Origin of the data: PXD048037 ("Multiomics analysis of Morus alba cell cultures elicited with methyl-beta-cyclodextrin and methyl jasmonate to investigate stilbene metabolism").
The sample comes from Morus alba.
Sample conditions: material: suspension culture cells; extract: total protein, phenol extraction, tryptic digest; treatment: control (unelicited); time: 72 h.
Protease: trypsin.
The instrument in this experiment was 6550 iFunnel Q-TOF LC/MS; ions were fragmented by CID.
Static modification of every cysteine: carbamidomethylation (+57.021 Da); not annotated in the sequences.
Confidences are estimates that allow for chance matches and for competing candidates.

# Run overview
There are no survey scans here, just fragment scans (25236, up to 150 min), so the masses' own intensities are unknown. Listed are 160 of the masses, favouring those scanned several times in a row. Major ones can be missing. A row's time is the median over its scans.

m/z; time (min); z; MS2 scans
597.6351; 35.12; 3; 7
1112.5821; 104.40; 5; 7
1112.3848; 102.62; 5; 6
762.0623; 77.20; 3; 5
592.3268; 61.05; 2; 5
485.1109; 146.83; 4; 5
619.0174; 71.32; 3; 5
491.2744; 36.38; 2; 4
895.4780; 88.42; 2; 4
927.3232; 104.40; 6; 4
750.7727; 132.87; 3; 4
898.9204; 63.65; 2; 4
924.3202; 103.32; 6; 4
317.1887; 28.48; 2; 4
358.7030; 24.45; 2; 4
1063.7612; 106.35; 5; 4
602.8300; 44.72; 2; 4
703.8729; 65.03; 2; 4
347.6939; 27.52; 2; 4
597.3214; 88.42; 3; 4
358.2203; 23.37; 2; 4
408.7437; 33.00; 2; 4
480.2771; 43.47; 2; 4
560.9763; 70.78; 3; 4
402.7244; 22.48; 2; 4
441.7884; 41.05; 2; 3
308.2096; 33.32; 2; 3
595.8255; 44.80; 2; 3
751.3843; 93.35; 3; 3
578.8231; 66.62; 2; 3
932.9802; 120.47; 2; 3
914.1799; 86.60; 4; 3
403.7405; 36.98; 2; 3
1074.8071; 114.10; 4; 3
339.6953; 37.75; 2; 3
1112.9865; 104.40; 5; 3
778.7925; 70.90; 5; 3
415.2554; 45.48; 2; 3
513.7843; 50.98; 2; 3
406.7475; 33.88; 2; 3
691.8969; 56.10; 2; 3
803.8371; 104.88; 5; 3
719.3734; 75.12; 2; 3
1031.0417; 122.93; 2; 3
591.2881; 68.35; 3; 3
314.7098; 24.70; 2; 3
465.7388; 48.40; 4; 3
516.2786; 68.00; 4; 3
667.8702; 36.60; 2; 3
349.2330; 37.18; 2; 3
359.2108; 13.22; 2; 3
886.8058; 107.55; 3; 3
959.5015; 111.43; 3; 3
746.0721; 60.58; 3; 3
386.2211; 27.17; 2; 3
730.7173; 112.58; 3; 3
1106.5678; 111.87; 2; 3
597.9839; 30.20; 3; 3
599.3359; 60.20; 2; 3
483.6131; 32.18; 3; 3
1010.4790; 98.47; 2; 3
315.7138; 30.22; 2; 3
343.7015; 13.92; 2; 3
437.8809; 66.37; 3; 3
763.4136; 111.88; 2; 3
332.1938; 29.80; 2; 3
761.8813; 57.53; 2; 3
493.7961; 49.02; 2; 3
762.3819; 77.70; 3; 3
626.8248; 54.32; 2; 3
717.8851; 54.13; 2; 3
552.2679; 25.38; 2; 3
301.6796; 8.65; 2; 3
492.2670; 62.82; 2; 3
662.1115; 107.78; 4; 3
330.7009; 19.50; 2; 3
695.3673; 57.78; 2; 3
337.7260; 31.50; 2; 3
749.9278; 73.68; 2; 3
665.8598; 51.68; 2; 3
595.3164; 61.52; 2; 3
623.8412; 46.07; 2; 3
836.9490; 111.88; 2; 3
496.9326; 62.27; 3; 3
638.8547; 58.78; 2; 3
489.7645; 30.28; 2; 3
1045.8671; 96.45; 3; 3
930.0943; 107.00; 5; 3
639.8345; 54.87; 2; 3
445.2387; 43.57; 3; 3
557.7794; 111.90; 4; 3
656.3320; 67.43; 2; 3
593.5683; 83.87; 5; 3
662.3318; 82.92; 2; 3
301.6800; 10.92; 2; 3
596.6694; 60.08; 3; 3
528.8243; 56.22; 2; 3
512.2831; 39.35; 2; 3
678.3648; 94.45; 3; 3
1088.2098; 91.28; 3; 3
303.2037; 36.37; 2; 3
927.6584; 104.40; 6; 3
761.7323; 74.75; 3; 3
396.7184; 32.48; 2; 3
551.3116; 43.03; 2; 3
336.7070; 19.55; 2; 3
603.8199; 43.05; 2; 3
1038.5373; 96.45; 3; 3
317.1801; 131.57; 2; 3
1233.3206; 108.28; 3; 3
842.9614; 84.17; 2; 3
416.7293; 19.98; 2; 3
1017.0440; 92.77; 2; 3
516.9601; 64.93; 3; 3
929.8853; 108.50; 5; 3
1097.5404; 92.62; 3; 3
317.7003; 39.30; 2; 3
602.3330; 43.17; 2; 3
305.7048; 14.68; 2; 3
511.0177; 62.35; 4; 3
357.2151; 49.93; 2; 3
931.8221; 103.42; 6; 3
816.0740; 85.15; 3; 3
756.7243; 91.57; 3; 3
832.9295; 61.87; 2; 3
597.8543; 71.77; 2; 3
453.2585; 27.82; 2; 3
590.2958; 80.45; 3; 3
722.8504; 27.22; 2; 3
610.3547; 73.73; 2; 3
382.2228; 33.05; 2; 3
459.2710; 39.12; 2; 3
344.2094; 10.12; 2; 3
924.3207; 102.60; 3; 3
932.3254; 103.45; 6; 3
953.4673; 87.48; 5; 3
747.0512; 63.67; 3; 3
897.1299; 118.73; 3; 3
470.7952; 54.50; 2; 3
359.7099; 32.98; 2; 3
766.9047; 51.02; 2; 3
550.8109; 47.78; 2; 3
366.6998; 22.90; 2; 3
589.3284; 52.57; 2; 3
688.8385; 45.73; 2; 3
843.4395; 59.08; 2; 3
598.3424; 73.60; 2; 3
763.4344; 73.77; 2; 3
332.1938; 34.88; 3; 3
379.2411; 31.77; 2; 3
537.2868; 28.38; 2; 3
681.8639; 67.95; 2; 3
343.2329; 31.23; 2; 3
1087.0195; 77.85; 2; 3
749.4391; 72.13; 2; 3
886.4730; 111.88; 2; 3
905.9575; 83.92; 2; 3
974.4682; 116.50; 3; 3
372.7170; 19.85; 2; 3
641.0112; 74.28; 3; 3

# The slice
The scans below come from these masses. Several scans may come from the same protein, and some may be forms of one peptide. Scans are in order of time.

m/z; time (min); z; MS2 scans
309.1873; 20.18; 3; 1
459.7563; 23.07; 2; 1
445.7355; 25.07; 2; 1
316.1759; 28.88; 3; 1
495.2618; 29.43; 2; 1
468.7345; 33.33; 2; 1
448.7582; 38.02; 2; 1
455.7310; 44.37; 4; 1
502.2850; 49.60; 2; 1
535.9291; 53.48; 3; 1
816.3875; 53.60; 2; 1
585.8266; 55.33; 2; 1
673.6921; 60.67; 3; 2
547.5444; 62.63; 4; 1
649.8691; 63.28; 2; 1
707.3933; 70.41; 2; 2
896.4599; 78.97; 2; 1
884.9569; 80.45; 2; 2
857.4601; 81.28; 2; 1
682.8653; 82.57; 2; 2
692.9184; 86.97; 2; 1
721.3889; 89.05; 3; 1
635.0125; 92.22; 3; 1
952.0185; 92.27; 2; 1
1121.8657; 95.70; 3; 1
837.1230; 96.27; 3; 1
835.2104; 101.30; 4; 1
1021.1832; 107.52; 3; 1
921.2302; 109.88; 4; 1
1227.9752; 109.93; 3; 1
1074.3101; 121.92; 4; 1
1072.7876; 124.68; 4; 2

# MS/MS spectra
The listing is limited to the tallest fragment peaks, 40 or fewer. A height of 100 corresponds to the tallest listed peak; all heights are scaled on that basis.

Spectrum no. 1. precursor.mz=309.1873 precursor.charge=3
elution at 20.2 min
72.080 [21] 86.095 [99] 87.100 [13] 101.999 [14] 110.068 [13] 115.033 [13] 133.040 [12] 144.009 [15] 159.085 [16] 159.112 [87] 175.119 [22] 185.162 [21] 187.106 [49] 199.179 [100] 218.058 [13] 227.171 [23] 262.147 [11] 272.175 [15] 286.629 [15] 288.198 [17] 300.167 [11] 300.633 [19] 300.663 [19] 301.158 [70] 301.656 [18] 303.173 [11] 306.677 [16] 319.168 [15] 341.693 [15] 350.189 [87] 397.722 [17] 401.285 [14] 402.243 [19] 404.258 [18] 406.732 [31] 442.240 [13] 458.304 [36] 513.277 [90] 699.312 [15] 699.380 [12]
Peak annotations: 442.240 [y4] | 513.277 [y5] | 306.677 [y6++] | 699.380 [y7] | 350.189 [y7++] | 406.732 [y8++] | 227.171 [b2] | 397.722 [y8-H2O++] | 199.179 [a2] | 159.112 [int. SV-CO] | 187.106 [int. SV] | 72.080 [imm(V)] | 86.095 [imm(L/I)] | 87.100 [imm(L/I) iso1]
Top hit: LLSVAGHTK (confidence 0.98)
From: Acyl-CoA-binding domain-containing protein 4 (L484_013527, W9QRU3, Morus notabilis)

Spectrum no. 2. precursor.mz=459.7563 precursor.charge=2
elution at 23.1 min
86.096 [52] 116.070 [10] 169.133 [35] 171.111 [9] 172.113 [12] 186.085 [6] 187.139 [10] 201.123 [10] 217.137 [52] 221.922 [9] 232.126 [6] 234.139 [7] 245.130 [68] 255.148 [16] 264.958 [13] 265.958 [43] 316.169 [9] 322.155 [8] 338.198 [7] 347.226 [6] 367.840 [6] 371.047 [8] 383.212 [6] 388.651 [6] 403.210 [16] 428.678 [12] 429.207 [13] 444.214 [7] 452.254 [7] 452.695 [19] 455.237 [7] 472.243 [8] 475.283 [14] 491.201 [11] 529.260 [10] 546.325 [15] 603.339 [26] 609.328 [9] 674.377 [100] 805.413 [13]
Peak annotations: 347.226 [y3] | 475.283 [y5] | 546.325 [y6] | 603.339 [y7] | 674.377 [y8] | 805.413 [y9] | 403.210 [y9++] | 245.130 [b2] | 316.169 [b3] | 217.137 [a2] | 201.123 [int. TV] | 86.096 [imm(L/I)]
Top hit: LMAGAAGTVK (confidence 0.99)
From: Succinate-semialdehyde dehydrogenase (L484_019242, W9RD35, Morus notabilis)

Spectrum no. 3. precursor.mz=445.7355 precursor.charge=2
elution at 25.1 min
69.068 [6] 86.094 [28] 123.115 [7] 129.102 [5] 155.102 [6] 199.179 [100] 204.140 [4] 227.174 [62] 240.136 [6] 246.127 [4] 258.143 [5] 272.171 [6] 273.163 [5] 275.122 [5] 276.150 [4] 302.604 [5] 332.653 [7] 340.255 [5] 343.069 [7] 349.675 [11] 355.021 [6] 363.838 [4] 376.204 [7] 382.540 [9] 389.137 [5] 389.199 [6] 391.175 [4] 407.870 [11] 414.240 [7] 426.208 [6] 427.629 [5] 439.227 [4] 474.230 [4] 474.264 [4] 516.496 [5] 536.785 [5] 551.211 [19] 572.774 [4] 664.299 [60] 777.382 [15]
Peak annotations: 276.150 [y2] | 391.175 [y3] | 551.211 [y4] | 664.299 [y5] | 332.653 [y5++] | 777.382 [y6] | 389.199 [y6++] | 227.174 [b2] | 340.255 [b3] | 129.102 [y1-H2O] | 258.143 [y2-H2O] | 199.179 [a2] | 86.094 [imm(L/I)]
Top hit: IIICDEK (confidence 0.95)
From: Upstream activation factor subunit spp27 (L484_011505, W9RJM4, Morus notabilis)

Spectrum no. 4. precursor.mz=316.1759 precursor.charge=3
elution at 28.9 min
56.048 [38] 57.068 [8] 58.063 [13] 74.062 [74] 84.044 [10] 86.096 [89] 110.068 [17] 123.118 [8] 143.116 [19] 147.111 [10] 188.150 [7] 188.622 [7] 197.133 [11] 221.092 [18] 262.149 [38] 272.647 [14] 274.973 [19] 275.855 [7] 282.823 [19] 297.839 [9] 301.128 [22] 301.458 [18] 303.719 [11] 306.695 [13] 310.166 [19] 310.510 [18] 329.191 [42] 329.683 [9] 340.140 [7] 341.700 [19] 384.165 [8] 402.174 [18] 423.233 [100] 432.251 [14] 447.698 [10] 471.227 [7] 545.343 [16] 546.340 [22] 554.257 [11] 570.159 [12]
Peak annotations: 262.149 [y2] | 432.251 [y4] | 545.343 [y5] | 341.700 [y6++] | 423.233 [y7++] | 402.174 [b3] | 384.165 [b3-H2O] | 310.166 [precursor-H2O+++] | 86.096 [imm(L/I)] | 110.068 [imm(H)]
Top hit: TYHLGISR (confidence 0.99)
From: uracil phosphoribosyltransferase (L484_016969, W9QG49, Morus notabilis)

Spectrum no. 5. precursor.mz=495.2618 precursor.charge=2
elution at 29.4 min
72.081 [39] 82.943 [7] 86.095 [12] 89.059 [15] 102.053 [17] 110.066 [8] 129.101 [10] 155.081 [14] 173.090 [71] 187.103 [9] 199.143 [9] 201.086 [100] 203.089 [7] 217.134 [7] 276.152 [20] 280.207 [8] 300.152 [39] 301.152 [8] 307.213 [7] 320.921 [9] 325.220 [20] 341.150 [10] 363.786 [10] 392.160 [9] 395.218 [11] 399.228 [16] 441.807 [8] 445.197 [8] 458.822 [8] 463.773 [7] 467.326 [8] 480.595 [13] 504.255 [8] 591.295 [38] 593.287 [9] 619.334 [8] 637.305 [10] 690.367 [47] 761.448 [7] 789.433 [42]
Peak annotations: 276.152 [y2] | 504.255 [y4] | 591.295 [y5] | 690.367 [y6] | 789.433 [y7] | 395.218 [y7++] | 201.086 [b2] | 300.152 [b3] | 399.228 [b4] | 129.101 [y1-H2O] | 173.090 [a2] | 199.143 [int. VV] | 72.081 [imm(V)] | 86.095 [imm(L/I)] | 102.053 [imm(E)]
Top hit: AEVVSLDEK (confidence 0.95)
From: 3-dehydroquinate synthase, chloroplastic (L484_026650, W9SKI7, Morus notabilis)

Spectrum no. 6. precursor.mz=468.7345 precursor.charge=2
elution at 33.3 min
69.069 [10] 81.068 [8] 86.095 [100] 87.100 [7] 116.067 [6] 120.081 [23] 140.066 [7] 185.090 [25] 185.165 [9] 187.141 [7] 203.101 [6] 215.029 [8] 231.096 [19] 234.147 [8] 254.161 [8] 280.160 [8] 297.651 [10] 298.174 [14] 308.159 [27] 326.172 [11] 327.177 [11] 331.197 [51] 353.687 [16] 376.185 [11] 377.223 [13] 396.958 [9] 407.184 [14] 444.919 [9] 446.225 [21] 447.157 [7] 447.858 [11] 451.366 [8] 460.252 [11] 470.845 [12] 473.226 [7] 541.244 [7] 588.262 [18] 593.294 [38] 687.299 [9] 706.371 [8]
Peak annotations: 234.147 [y2] | 331.197 [y3] | 446.225 [y4] | 593.294 [y5] | 706.371 [y6] | 353.687 [y6++] | 231.096 [b2] | 326.172 [b3-H2O] | 588.262 [b5-H2O] | 203.101 [a2] | 185.090 [int. PS] | 376.185 [int. IFD] | 86.095 [imm(L/I)] | 120.081 [imm(F)]
Top hit: ETIFDPSK (confidence 0.90)
From: Aspartic proteinase nepenthesin-2 (L484_007149, W9S7C8, Morus notabilis)

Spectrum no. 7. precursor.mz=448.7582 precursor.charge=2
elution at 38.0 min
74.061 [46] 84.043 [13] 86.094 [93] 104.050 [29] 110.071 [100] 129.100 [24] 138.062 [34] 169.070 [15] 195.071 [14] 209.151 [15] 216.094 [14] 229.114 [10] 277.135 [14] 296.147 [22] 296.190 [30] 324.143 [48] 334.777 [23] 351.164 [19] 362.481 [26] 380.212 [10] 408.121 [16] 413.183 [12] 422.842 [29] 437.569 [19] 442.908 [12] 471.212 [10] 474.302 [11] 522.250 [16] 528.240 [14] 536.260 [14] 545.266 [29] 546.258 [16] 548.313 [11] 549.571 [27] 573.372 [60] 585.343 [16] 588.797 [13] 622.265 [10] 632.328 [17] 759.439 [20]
Peak annotations: 474.302 [y4] | 573.372 [y5] | 759.439 [y6] | 324.143 [b2] | 296.147 [a2] | 86.094 [imm(L/I)] | 110.071 [imm(H)]
Top hit: HWVSVLR (confidence 0.95)
From: uracil phosphoribosyltransferase (L484_016969, W9QG49, Morus notabilis)

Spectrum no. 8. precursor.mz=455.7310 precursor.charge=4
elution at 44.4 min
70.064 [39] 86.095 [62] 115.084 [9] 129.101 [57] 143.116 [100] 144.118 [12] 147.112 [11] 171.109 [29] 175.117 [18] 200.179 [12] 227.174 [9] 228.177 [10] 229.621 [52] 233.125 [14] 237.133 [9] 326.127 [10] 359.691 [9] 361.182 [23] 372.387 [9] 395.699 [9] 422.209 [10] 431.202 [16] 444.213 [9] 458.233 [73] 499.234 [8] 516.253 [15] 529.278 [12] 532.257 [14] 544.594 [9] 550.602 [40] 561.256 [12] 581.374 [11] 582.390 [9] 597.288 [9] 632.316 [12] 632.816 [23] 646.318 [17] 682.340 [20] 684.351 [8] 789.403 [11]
Peak annotations: 175.117 [y1] | 361.182 [y3] | 458.233 [y4] | 229.621 [y4++] | 529.278 [y5] | 789.403 [y7] | 550.602 [y15+++] | 516.253 [b10++] | 646.318 [b12++] | 143.116 [a2] | 237.133 [int. HV] | 326.127 [int. GMH] | 70.064 [imm(P)] | 86.095 [imm(L/I)] | 144.118 [a2 iso1]
Top hit: GLGMHVIAHDPYAPADR (confidence 0.65); or GLGMHIVAHDPYAPADR (confidence 0.15)
From: D-3-phosphoglycerate dehydrogenase (L484_027470, W9RY65, Morus notabilis), if the peptide is right

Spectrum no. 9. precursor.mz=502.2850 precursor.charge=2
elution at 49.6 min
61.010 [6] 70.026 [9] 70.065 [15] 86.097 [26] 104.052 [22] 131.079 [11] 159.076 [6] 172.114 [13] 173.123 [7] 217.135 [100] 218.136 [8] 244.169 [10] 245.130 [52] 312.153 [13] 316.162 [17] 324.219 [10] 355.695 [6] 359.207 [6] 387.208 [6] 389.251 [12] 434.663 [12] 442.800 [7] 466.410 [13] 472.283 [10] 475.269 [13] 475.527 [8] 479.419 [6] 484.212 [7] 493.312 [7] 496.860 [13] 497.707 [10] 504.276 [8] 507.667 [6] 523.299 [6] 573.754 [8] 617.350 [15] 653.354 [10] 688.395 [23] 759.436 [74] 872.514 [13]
Peak annotations: 389.251 [y3] | 504.276 [y4] | 617.350 [y5] | 688.395 [y6] | 759.436 [y7] | 872.514 [y8] | 245.130 [b2] | 387.208 [b4] | 217.135 [a2] | 359.207 [a4] | 86.097 [imm(L/I)] | 104.052 [imm(M)]
Top hit: MIAAIDTIR (confidence 0.99)
From: chorismate synthase (L484_013413, W9RAG6, Morus notabilis)

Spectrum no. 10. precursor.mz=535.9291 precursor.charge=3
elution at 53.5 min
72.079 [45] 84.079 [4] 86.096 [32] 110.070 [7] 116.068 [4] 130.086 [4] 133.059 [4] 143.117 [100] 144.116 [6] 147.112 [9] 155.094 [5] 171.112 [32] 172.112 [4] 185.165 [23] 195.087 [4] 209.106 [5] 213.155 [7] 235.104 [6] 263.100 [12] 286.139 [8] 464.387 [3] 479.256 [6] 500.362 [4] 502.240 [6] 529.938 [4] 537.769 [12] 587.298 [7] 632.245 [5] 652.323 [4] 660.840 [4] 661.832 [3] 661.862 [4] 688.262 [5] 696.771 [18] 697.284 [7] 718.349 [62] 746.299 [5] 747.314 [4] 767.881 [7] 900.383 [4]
Peak annotations: 147.112 [y1] | 502.240 [y8++] | 537.769 [y9++] | 587.298 [y10++] | 660.840 [y11++] | 718.349 [y12++] | 767.881 [y13++] | 171.112 [b2] | 286.139 [b3] | 130.086 [y1-NH3] | 652.323 [y11-NH3++] | 143.117 [a2] | 529.938 [precursor-H2O+++] | 263.100 [int. DF] | 72.079 [imm(V)] | 86.096 [imm(L/I)] | 110.070 [imm(H)]
Top hit: AVDFVAHQSDFLEK (confidence 0.90)
From: CS domain-containing protein (L484_006823, W9RP37, Morus notabilis)

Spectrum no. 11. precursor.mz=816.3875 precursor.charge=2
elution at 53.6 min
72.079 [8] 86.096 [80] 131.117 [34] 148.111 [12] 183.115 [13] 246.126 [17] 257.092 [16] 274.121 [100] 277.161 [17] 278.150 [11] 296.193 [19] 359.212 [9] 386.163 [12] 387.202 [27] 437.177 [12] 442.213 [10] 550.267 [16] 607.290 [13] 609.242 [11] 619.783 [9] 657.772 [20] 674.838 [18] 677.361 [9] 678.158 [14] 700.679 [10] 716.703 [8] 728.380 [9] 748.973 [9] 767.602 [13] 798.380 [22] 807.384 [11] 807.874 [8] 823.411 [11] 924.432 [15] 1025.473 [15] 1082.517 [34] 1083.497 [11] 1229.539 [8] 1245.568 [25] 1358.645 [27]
Peak annotations: 278.150 [y2] | 924.432 [y8] | 1025.473 [y9] | 1082.517 [y10] | 1245.568 [y11] | 1358.645 [y12] | 274.121 [b2] | 387.202 [b3] | 550.267 [b4] | 607.290 [b5] | 246.126 [a2] | 359.212 [a3] | 807.384 [precursor-H2O++] | 807.874 [precursor-NH3++] | 72.079 [imm(V)] | 86.096 [imm(L/I)]
Top hit: ICLYGTTVETTDMK (confidence 0.90)
From: PITH domain-containing protein (L484_024592, W9S6X8, Morus notabilis)

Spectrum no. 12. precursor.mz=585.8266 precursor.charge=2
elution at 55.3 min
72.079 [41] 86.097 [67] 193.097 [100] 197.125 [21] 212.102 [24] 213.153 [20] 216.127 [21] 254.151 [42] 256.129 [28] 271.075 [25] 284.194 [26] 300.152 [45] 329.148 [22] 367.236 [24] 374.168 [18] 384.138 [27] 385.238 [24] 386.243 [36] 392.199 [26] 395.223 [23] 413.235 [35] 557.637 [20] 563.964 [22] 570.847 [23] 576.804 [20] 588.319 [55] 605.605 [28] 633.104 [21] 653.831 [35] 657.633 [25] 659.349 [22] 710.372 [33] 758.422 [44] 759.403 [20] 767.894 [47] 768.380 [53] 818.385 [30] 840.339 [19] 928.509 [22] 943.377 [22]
Peak annotations: 588.319 [y5] | 659.349 [y6] | 758.422 [y7] | 928.509 [y9] | 300.152 [b3] | 413.235 [b4] | 395.223 [b4-H2O] | 284.194 [int. LGI] | 72.079 [imm(V)] | 86.097 [imm(L/I)]
Top hit: ELGIVAGLQDR (confidence 0.99)
From: glucuronokinase (L484_020582, W9S8V0, Morus notabilis)

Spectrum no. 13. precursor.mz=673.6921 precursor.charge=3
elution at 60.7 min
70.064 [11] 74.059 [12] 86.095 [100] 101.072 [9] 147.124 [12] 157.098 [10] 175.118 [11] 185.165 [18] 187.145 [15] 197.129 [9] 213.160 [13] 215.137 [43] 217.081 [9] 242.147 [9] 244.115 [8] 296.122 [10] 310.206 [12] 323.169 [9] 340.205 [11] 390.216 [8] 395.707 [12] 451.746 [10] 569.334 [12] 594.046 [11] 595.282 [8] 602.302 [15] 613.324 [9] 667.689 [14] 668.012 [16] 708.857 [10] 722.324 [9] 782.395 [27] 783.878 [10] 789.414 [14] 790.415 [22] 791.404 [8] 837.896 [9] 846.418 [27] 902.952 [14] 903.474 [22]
Peak annotations: 175.118 [y1] | 569.334 [y5] | 708.857 [y12++] | 782.395 [y13++] | 846.418 [y14++] | 902.952 [y15++] | 215.137 [b2] | 837.896 [y14-NH3++] | 197.129 [b2-H2O] | 310.206 [b3-H2O] | 187.145 [a2] | 667.689 [precursor-H2O+++] | 668.012 [precursor-NH3+++] | 242.147 [int. LQ] | 70.064 [imm(P)] | 74.059 [imm(T)] | 86.095 [imm(L/I)]
Top hit: LTLQFTEDYPNKPPTVR (confidence 0.90)
From: E2 ubiquitin-conjugating enzyme (L484_007626, W9QKI5, Morus notabilis)

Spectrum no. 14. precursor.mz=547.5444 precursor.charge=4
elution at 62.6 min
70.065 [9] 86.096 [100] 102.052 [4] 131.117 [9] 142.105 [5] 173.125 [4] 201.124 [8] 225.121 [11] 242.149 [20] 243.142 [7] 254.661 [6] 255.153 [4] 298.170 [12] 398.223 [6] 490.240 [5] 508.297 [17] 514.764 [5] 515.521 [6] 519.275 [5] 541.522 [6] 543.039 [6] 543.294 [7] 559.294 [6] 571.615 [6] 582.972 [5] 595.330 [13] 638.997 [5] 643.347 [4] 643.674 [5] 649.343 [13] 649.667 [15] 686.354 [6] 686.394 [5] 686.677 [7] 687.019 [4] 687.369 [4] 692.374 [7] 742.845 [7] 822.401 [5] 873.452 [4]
Peak annotations: 508.297 [y4] | 595.330 [y5] | 298.170 [y5++] | 398.223 [y7++] | 873.452 [y16++] | 649.343 [y18+++] | 519.275 [y19++++] | 242.149 [b2] | 225.121 [b2-NH3] | 543.039 [precursor-H2O++++] | 543.294 [precursor-NH3++++] | 201.124 [int. SL] | 70.065 [imm(P)] | 86.096 [imm(L/I)]
Top hit: IQSLAGQHSDILESLSPHVR (confidence 0.90)
From: 37S ribosomal protein S16 (L484_027296, W9R615, Morus notabilis)

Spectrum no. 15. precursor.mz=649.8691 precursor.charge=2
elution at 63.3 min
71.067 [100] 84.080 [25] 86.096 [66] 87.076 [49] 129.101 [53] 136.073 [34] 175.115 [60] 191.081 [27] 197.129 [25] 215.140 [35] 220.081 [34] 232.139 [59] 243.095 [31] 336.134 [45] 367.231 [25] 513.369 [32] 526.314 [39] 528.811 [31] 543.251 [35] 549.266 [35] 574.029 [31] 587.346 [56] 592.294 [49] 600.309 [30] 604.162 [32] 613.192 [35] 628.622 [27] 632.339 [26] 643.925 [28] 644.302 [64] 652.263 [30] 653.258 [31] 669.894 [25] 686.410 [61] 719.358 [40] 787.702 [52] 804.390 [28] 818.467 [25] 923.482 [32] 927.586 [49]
Peak annotations: 175.115 [y1] | 232.139 [y2] | 587.346 [y5] | 686.410 [y6] | 927.586 [y8] | 528.811 [y9++] | 243.095 [b2] | 84.080 [imm(K-NH3)] | 86.096 [imm(L/I)]
Top hit: [+42.0106]-AEELKVEIIGR (confidence 0.98)
From: Salutaridinol 7-O-acetyltransferase (L484_001737, W9QMU4, Morus notabilis)

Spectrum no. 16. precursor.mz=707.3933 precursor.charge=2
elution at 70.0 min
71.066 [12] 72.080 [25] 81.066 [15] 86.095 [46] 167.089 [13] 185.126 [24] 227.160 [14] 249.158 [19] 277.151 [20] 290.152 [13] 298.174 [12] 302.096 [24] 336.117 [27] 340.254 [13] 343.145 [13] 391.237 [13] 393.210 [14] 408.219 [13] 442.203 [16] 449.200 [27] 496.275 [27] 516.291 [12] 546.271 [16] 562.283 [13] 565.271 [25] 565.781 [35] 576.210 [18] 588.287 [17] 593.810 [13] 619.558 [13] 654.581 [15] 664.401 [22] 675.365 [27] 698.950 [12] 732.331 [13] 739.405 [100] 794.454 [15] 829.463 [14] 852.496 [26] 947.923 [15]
Peak annotations: 739.405 [y7] | 277.151 [b2] | 449.200 [b4] | 562.283 [b5] | 675.365 [b6] | 249.158 [a2] | 336.117 [int. YGD] | 86.095 [imm(L/I)]
Top hit: IYGDIIPPALADR (confidence 0.90)
From: Succinate-semialdehyde dehydrogenase (L484_019242, W9RD35, Morus notabilis)

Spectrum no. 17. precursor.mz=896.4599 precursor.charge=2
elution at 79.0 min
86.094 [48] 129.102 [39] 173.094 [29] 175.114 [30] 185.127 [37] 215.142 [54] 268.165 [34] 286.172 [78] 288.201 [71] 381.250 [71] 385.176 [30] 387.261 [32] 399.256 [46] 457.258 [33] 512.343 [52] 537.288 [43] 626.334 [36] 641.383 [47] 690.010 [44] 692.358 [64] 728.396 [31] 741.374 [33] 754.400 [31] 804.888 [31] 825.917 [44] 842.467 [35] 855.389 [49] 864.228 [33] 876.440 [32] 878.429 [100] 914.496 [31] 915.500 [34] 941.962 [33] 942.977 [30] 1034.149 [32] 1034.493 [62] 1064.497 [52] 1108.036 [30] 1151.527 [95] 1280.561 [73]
Peak annotations: 288.201 [y2] | 692.358 [y6] | 878.429 [y8] | 1064.497 [y9] | 1151.527 [y10] | 1280.561 [y11] | 185.127 [b2] | 286.172 [b3] | 399.256 [b4] | 512.343 [b5] | 641.383 [b6] | 914.496 [b8] | 268.165 [b3-H2O] | 381.250 [b4-H2O] | 86.094 [imm(L/I)] | 915.500 [b8 iso1]
Top hit: ALTLIESWGESTSELR (confidence 0.99)
From: TOM1-like protein 2 (L484_019679, W9QN04, Morus notabilis)

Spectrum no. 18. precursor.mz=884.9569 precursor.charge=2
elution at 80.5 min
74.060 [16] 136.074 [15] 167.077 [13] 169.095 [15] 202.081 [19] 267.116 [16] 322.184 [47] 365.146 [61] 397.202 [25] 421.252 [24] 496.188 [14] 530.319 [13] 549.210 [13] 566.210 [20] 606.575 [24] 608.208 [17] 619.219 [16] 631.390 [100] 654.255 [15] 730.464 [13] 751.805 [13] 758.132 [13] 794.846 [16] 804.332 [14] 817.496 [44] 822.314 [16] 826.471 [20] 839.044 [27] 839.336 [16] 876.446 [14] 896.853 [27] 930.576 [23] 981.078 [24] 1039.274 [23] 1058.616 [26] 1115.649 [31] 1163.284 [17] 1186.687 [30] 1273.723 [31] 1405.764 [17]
Peak annotations: 322.184 [y2] | 421.252 [y3] | 631.390 [y5] | 730.464 [y6] | 817.496 [y7] | 930.576 [y8] | 1058.616 [y9] | 1115.649 [y10] | 1186.687 [y11] | 1273.723 [y12] | 202.081 [b2] | 365.146 [b3] | 496.188 [b4] | 654.255 [b6] | 839.336 [b8] | 822.314 [b8-NH3] | 876.446 [precursor-NH3++] | 136.074 [imm(Y)]
Top hit: SNYMSAGQISVPIVFR (confidence 0.99)
From: Pyruvate dehydrogenase E1 component subunit beta (L484_017496, W9QLC8, Morus notabilis)

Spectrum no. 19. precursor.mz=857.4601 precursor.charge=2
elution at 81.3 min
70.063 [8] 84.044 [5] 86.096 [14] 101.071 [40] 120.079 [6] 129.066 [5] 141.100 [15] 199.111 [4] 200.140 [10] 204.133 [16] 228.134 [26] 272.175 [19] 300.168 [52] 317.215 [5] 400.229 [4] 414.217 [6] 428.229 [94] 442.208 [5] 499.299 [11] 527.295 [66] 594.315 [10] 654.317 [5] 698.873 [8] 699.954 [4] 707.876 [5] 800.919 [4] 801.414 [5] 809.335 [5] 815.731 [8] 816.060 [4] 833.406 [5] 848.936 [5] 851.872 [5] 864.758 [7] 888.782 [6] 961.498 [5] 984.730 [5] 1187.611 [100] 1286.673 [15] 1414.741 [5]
Peak annotations: 204.133 [y2] | 317.215 [y3] | 1187.611 [y11] | 594.315 [y11++] | 1286.673 [y12] | 1414.741 [y13] | 707.876 [y13++] | 800.919 [y14++] | 300.168 [b2] | 428.229 [b3] | 527.295 [b4] | 698.873 [y13-H2O++] | 272.175 [a2] | 400.229 [a3] | 499.299 [a4] | 848.936 [precursor-NH3++] | 200.140 [int. QV-CO] | 228.134 [int. QV] | 70.063 [imm(P)] | 84.044 [imm(E-H2O)] | 86.096 [imm(L/I)] | 101.071 [imm(Q)] | 801.414 [y14++ iso1]
Top hit: LWQVPETLSDEVLGK (confidence 0.40)

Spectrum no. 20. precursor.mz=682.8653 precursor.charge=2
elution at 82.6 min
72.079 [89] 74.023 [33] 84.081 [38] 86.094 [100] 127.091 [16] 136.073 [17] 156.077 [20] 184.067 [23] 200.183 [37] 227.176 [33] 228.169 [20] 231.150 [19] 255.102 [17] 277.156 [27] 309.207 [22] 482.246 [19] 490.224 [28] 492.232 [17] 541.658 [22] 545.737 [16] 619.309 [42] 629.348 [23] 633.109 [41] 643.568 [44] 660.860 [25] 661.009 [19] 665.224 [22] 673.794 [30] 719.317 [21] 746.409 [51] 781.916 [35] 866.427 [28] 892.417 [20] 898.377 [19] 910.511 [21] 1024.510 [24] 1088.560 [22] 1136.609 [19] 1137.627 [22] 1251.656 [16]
Peak annotations: 746.409 [y6] | 1088.560 [y9] | 277.156 [b2] | 619.309 [b5] | 910.511 [b8-H2O] | 72.079 [imm(V)] | 86.094 [imm(L/I)]
Top hit: YLNDLPVLDFR (confidence 0.60)
From: Acyl-CoA-binding domain-containing protein 4 (L484_013527, W9QRU3, Morus notabilis), if the peptide is right

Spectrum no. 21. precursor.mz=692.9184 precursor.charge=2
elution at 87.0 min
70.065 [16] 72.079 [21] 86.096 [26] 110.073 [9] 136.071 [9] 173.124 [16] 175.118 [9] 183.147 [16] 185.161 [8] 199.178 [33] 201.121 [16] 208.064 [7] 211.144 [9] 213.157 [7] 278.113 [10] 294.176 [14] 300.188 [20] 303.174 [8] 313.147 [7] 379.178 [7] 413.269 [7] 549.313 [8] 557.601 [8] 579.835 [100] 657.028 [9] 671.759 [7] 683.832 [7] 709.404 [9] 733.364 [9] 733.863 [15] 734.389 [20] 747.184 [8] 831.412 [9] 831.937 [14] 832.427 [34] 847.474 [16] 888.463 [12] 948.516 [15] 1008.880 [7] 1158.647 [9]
Peak annotations: 175.118 [y1] | 303.174 [y2] | 549.313 [y4] | 734.389 [y6] | 847.474 [y7] | 948.516 [y8] | 1158.647 [y10] | 579.835 [y10++] | 199.178 [a2] | 183.147 [int. LP-CO] | 211.144 [int. LP] | 70.065 [imm(P)] | 72.079 [imm(V)] | 86.096 [imm(L/I)]
Top hit: LLPITLGQVFQR (confidence 0.99)
From: Putative plastid-lipid-associated protein 6 (L484_011714, W9RJ49, Morus notabilis)

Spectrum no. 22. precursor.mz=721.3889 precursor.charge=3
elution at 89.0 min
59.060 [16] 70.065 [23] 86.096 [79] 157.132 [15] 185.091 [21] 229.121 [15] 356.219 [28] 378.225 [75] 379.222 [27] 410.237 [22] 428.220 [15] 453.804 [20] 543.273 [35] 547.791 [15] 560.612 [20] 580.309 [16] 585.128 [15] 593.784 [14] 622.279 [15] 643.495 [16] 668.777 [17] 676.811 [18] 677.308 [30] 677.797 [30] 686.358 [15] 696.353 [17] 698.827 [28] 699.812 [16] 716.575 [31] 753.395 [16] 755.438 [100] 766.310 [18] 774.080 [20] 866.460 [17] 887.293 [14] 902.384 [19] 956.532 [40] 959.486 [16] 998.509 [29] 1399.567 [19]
Peak annotations: 755.438 [y6] | 378.225 [y6++] | 998.509 [y8] | 956.532 [y17++] | 866.460 [y7-NH3] | 547.791 [y9-NH3++] | 356.219 [int. ELL] | 70.065 [imm(P)] | 86.096 [imm(L/I)]
Top hit: SYPIYIGSGLLDQPELLQR (confidence 0.60)
From: 3-dehydroquinate synthase, chloroplastic (L484_026650, W9SKI7, Morus notabilis), if the peptide is right

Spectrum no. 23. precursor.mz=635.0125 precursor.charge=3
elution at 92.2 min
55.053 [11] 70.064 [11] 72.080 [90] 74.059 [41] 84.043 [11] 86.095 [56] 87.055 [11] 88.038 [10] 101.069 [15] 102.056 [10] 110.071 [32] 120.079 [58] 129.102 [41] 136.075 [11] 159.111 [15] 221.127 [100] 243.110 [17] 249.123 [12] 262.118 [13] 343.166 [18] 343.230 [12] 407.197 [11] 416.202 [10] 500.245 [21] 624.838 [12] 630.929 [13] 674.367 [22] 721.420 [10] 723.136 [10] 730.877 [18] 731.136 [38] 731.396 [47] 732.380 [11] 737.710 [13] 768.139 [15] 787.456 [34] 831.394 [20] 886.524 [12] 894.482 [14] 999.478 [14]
Peak annotations: 74.059 [y1++] | 674.367 [y6] | 787.456 [y7] | 886.524 [y8] | 831.394 [b7] | 129.102 [y1-H2O] | 999.478 [b9-H2O] | 87.055 [a1] | 70.064 [imm(P)] | 72.080 [imm(V)] | 84.043 [imm(Q-NH3)] | 86.095 [imm(L/I)] | 88.038 [imm(D)] | 101.069 [imm(Q)] | 136.075 [imm(Y)]
Top hit: NPLNYTQVSVLADDILK (confidence 0.90)
From: ATP synthase subunit gamma, mitochondrial (L484_007110, W9RZL6, Morus notabilis)

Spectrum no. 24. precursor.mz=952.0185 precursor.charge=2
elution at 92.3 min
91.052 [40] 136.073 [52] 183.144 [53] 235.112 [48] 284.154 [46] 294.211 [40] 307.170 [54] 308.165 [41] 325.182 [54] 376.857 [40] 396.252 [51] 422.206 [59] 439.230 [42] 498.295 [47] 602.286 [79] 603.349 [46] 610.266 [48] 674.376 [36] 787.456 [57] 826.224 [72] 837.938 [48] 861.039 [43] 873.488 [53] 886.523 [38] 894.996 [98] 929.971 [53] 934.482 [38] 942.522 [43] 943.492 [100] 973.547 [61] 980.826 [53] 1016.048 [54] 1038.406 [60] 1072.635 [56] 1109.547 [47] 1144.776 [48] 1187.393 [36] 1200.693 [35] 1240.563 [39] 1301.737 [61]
Same neutral mass as scan 23, in a different charge state and at about the same time. Recurring here: scan 23's y6, y7 and y8.
Peak annotations: 674.376 [y6] | 787.456 [y7] | 886.523 [y8] | 973.547 [y9] | 1072.635 [y10] | 1200.693 [y11] | 1301.737 [y12] | 894.996 [y16++] | 325.182 [b3] | 439.230 [b4] | 602.286 [b5] | 837.938 [y15-NH3++] | 308.165 [b3-NH3] | 422.206 [b4-NH3] | 943.492 [precursor-NH3++] | 136.073 [imm(Y)]
Top hit: NPLNYTQVSVLADDILK (confidence 0.99)
From: ATP synthase subunit gamma, mitochondrial (L484_007110, W9RZL6, Morus notabilis)

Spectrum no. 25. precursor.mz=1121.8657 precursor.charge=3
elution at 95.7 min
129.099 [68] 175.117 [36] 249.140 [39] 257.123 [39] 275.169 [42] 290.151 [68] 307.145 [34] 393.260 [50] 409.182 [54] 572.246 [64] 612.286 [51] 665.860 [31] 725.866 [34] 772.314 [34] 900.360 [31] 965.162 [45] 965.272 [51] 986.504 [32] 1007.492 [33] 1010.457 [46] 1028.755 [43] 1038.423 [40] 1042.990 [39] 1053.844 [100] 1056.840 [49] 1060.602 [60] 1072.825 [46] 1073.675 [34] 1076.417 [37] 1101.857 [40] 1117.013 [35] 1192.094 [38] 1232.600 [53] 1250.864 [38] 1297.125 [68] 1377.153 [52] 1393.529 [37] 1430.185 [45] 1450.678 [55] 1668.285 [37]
Peak annotations: 275.169 [y3] | 1232.600 [y23++] | 612.286 [b5] | 772.314 [b6] | 900.360 [b7] | 1450.678 [y13-NH3] | 725.866 [y13-NH3++]
Top hit: FGPYFCQPVIAGLSDEDKPFICTMDSIGAK (confidence 0.60)
From: Proteasome subunit beta type-3-A (L484_013374, W9QYY7, Morus notabilis), if the peptide is right

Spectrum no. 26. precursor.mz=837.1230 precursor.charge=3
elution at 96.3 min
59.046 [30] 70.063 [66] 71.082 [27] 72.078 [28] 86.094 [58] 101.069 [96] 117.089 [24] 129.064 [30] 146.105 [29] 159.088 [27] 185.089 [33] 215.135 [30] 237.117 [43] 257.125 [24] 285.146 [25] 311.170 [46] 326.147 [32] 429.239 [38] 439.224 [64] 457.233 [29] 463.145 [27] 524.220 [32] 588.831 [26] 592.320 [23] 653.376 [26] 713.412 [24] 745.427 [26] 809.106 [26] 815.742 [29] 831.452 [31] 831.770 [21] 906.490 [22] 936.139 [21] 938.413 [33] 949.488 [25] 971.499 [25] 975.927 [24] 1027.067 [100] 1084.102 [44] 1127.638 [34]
Peak annotations: 745.427 [y7] | 1027.067 [y19++] | 129.064 [b2] | 257.125 [b3] | 457.233 [b5] | 326.147 [b4-H2O] | 439.224 [b5-H2O] | 831.452 [precursor-NH3+++] | 70.063 [imm(P)] | 72.078 [imm(V)] | 86.094 [imm(L/I)]
Top hit: AGQSIGSVFPHLITQDLPSMVAIK (confidence 0.60)
From: Putative N-acetyl-gamma-glutamyl-phosphate reductase (L484_026899, W9R154, Morus notabilis), if the peptide is right

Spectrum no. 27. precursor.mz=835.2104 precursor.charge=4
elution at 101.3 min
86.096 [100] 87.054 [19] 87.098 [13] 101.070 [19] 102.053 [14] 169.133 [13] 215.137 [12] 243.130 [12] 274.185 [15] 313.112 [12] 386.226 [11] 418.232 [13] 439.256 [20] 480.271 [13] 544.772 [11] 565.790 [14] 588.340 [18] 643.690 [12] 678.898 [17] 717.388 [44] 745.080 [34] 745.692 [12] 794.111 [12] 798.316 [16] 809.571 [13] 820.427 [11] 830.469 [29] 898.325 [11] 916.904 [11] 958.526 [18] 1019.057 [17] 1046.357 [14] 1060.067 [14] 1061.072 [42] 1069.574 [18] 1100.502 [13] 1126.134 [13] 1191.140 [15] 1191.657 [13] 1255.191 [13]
Peak annotations: 274.185 [y2] | 588.340 [y5] | 717.388 [y6] | 830.469 [y7] | 958.526 [y8] | 678.898 [b13++] | 1019.057 [b19++] | 1069.574 [b20++] | 1126.134 [b21++] | 794.111 [b22+++] | 480.271 [b9-NH3++] | 1061.072 [b20-NH3++] | 215.137 [int. TL] | 86.096 [imm(L/I)] | 87.054 [imm(N)] | 101.070 [imm(Q)] | 102.053 [imm(E)] | 87.098 [imm(L/I) iso1]
Top hit: VSQVHNVVLPLGLVDHDTLTLEQIESNIVR (confidence 0.90)
From: chorismate synthase (L484_013413, W9RAG6, Morus notabilis)

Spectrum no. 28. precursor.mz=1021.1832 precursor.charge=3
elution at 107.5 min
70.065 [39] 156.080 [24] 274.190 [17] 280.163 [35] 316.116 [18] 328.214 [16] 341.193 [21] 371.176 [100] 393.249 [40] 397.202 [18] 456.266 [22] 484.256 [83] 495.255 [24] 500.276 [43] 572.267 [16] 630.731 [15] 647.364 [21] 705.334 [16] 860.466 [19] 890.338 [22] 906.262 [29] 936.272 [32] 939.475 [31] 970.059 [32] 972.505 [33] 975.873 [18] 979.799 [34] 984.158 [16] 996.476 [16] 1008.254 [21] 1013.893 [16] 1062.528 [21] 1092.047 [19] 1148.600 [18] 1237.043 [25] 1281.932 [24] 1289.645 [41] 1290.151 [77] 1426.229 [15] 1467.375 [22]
Peak annotations: 274.190 [y2] | 500.276 [y4] | 647.364 [y5] | 1289.645 [y22++] | 1426.229 [y24++] | 371.176 [b3] | 484.256 [b4] | 1092.047 [b19-H2O++] | 456.266 [a4] | 70.065 [imm(P)] | 1290.151 [y22++ iso1]
Top hit: LPCIPGELPTLNDWENHLTTIFPEVR (confidence 0.60)
From: Glutamate--cysteine ligase, chloroplastic (L484_024282, W9QH55, Morus notabilis), if the peptide is right

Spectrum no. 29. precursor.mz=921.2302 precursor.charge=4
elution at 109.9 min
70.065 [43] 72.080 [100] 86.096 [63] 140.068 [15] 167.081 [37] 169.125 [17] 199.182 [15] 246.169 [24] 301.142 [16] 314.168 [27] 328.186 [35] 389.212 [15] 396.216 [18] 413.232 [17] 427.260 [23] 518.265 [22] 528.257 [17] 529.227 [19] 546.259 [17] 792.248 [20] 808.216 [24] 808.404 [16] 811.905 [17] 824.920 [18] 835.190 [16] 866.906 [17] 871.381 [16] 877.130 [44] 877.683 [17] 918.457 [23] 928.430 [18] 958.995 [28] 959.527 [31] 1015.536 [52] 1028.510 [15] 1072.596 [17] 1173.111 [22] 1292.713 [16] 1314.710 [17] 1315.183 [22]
Peak annotations: 958.995 [y16++] | 1015.536 [y17++] | 1173.111 [y20++] | 1314.710 [y23++] | 328.186 [b3] | 427.260 [b4] | 314.168 [int. DVV] | 70.065 [imm(P)] | 72.080 [imm(V)] | 86.096 [imm(L/I)]
Top hit: IDVVVSNAAANPSVDSILETQDSVLDKLWEINVK (confidence 0.60)
From: Dehydrogenase/reductase SDR family member 4 (L484_013612, W9QX41, Morus notabilis), if the peptide is right

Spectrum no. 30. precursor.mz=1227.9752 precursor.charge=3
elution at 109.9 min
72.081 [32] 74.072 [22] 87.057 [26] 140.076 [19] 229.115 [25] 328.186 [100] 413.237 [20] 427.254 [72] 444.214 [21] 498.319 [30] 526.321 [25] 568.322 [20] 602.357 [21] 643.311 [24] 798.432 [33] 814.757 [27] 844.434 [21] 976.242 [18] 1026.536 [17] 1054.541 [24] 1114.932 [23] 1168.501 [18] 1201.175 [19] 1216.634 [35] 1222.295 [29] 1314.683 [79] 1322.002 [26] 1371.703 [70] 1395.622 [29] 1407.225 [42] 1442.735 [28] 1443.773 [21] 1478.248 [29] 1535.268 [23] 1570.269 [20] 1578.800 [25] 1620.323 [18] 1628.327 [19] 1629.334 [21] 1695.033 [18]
Peak annotations: 602.357 [y5] | 1314.683 [y23++] | 1371.703 [y24++] | 1407.225 [y25++] | 1442.735 [y26++] | 1478.248 [y27++] | 1535.268 [y28++] | 1578.800 [y29++] | 1628.327 [y30++] | 229.115 [b2] | 328.186 [b3] | 427.254 [b4] | 526.321 [b5] | 798.432 [b8] | 1054.541 [b11] | 1570.269 [y29-NH3++] | 1222.295 [precursor-NH3+++] | 413.237 [int. DVVV] | 72.081 [imm(V)]
Top hit: IDVVVSNAAANPSVDSILETQDSVLDKLWEINVK (confidence 0.90)
From: Dehydrogenase/reductase SDR family member 4 (L484_013612, W9QX41, Morus notabilis)

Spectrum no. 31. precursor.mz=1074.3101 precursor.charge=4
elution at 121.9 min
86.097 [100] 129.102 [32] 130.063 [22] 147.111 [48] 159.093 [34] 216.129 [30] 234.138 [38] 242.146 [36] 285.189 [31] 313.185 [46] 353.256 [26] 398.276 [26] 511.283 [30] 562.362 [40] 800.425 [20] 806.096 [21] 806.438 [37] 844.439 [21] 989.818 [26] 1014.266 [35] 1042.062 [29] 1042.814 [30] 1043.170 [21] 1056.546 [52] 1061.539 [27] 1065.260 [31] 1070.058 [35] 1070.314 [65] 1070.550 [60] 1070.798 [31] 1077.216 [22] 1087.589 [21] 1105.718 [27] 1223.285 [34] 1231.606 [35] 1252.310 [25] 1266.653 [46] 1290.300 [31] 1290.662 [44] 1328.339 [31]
Peak annotations: no assignments
Top hit: no reliable match

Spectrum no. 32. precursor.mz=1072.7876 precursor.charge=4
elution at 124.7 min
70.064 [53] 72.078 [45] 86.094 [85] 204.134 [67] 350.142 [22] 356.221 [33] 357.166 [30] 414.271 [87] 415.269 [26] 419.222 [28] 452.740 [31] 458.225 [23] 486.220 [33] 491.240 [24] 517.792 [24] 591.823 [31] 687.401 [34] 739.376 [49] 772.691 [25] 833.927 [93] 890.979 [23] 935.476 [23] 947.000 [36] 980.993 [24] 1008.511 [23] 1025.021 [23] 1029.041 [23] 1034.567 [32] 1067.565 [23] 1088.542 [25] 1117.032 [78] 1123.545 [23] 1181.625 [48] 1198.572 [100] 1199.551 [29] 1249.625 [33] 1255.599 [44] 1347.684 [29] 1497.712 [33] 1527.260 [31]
Peak annotations: 204.134 [y2] | 414.271 [y4] | 1008.511 [y9] | 1123.545 [y10] | 1117.032 [y21++] | 1198.572 [y22++] | 1497.712 [y27++] | 739.376 [b7] | 935.476 [b9] | 1034.567 [b10] | 517.792 [b10++] | 1181.625 [b11] | 833.927 [b15++] | 947.000 [b17++] | 1249.625 [b22++] | 1347.684 [b24++] | 452.740 [y8-NH3++] | 356.221 [int. ELL] | 486.220 [int. LENE] | 70.064 [imm(P)] | 86.094 [imm(L/I)]
Top hit: AAIRDPDPVVFLENELLYGESFPVSAEALDSSFCLPIGK with a sodium ion in place of a proton (+21.982 Da) (unlocalised) (confidence 0.40)
From: Pyruvate dehydrogenase E1 component subunit beta (L484_017496, W9QLC8, Morus notabilis), if the peptide is right

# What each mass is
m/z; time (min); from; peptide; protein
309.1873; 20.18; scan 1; LLSVAGHTK; Acyl-CoA-binding domain-containing protein 4 (W9QRU3)
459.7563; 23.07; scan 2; LMAGAAGTVK; Succinate-semialdehyde dehydrogenase (W9RD35)
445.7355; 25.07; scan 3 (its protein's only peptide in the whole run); IIICDEK; Upstream activation factor subunit spp27 (W9RJM4) (rests on one peptide)
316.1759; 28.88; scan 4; TYHLGISR; uracil phosphoribosyltransferase (W9QG49)
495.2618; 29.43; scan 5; AEVVSLDEK; 3-dehydroquinate synthase, chloroplastic (W9SKI7)
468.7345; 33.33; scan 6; ETIFDPSK; Aspartic proteinase nepenthesin-2 (W9S7C8)
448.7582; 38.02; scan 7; HWVSVLR; uracil phosphoribosyltransferase (W9QG49)
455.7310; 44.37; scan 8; GLGMHVIAHDPYAPADR (uncertain); D-3-phosphoglycerate dehydrogenase (W9RY65), if the peptide is right
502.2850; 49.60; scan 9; MIAAIDTIR; chorismate synthase (W9RAG6)
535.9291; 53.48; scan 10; AVDFVAHQSDFLEK; CS domain-containing protein (W9RP37)
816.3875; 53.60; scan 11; ICLYGTTVETTDMK; PITH domain-containing protein (W9S6X8)
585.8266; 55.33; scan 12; ELGIVAGLQDR; glucuronokinase (W9S8V0)
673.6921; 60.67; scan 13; LTLQFTEDYPNKPPTVR; E2 ubiquitin-conjugating enzyme (W9QKI5)
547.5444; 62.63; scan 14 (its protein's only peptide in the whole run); IQSLAGQHSDILESLSPHVR; 37S ribosomal protein S16 (W9R615) (rests on one peptide)
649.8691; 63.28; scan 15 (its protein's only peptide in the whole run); [+42.0106]-AEELKVEIIGR; Salutaridinol 7-O-acetyltransferase (W9QMU4) (rests on one peptide)
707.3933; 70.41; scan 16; IYGDIIPPALADR; Succinate-semialdehyde dehydrogenase (W9RD35)
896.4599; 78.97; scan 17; ALTLIESWGESTSELR; TOM1-like protein 2 (W9QN04)
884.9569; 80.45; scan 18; SNYMSAGQISVPIVFR; Pyruvate dehydrogenase E1 component subunit beta (W9QLC8)
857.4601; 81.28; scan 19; LWQVPETLSDEVLGK (only a guess); -
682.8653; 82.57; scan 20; YLNDLPVLDFR (uncertain); Acyl-CoA-binding domain-containing protein 4 (W9QRU3), if the peptide is right
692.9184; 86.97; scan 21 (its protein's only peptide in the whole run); LLPITLGQVFQR; Putative plastid-lipid-associated protein 6 (W9RJ49) (rests on one peptide)
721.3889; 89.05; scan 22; SYPIYIGSGLLDQPELLQR (uncertain); 3-dehydroquinate synthase, chloroplastic (W9SKI7), if the peptide is right
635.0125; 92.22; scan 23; NPLNYTQVSVLADDILK; ATP synthase subunit gamma, mitochondrial (W9RZL6)
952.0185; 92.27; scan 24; NPLNYTQVSVLADDILK; ATP synthase subunit gamma, mitochondrial (W9RZL6)
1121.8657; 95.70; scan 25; FGPYFCQPVIAGLSDEDKPFICTMDSIGAK (uncertain); Proteasome subunit beta type-3-A (W9QYY7), if the peptide is right
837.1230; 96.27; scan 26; AGQSIGSVFPHLITQDLPSMVAIK (uncertain); Putative N-acetyl-gamma-glutamyl-phosphate reductase (W9R154), if the peptide is right
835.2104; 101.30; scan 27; VSQVHNVVLPLGLVDHDTLTLEQIESNIVR; chorismate synthase (W9RAG6)
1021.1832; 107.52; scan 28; LPCIPGELPTLNDWENHLTTIFPEVR (uncertain); Glutamate--cysteine ligase, chloroplastic (W9QH55), if the peptide is right
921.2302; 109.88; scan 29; IDVVVSNAAANPSVDSILETQDSVLDKLWEINVK (uncertain); Dehydrogenase/reductase SDR family member 4 (W9QX41), if the peptide is right
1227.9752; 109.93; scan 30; IDVVVSNAAANPSVDSILETQDSVLDKLWEINVK; Dehydrogenase/reductase SDR family member 4 (W9QX41)
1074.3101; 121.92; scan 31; not assigned; -
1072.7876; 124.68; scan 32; AAIRDPDPVVFLENELLYGESFPVSAEALDSSFCLPIGK and a sodium ion in place of a proton (+21.982 Da), position not fixed by the fragments (only a guess); Pyruvate dehydrogenase E1 component subunit beta (W9QLC8), if the peptide is right

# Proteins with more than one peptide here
- Scans 2 and 16: 2 peptides of Succinate-semialdehyde dehydrogenase (L484_019242, W9RD35, Morus notabilis). These scans cover residues 167-179 and 282-291 of its 414 residues.
- Scans 4 and 7: 2 peptides of uracil phosphoribosyltransferase (L484_016969, W9QG49, Morus notabilis). These scans cover residues 93-99 and 178-185 of its 292 residues.
- Scans 9 and 27: 2 peptides of chorismate synthase (L484_013413, W9RAG6, Morus notabilis). These scans cover residues 141-170 and 180-188 of its 345 residues.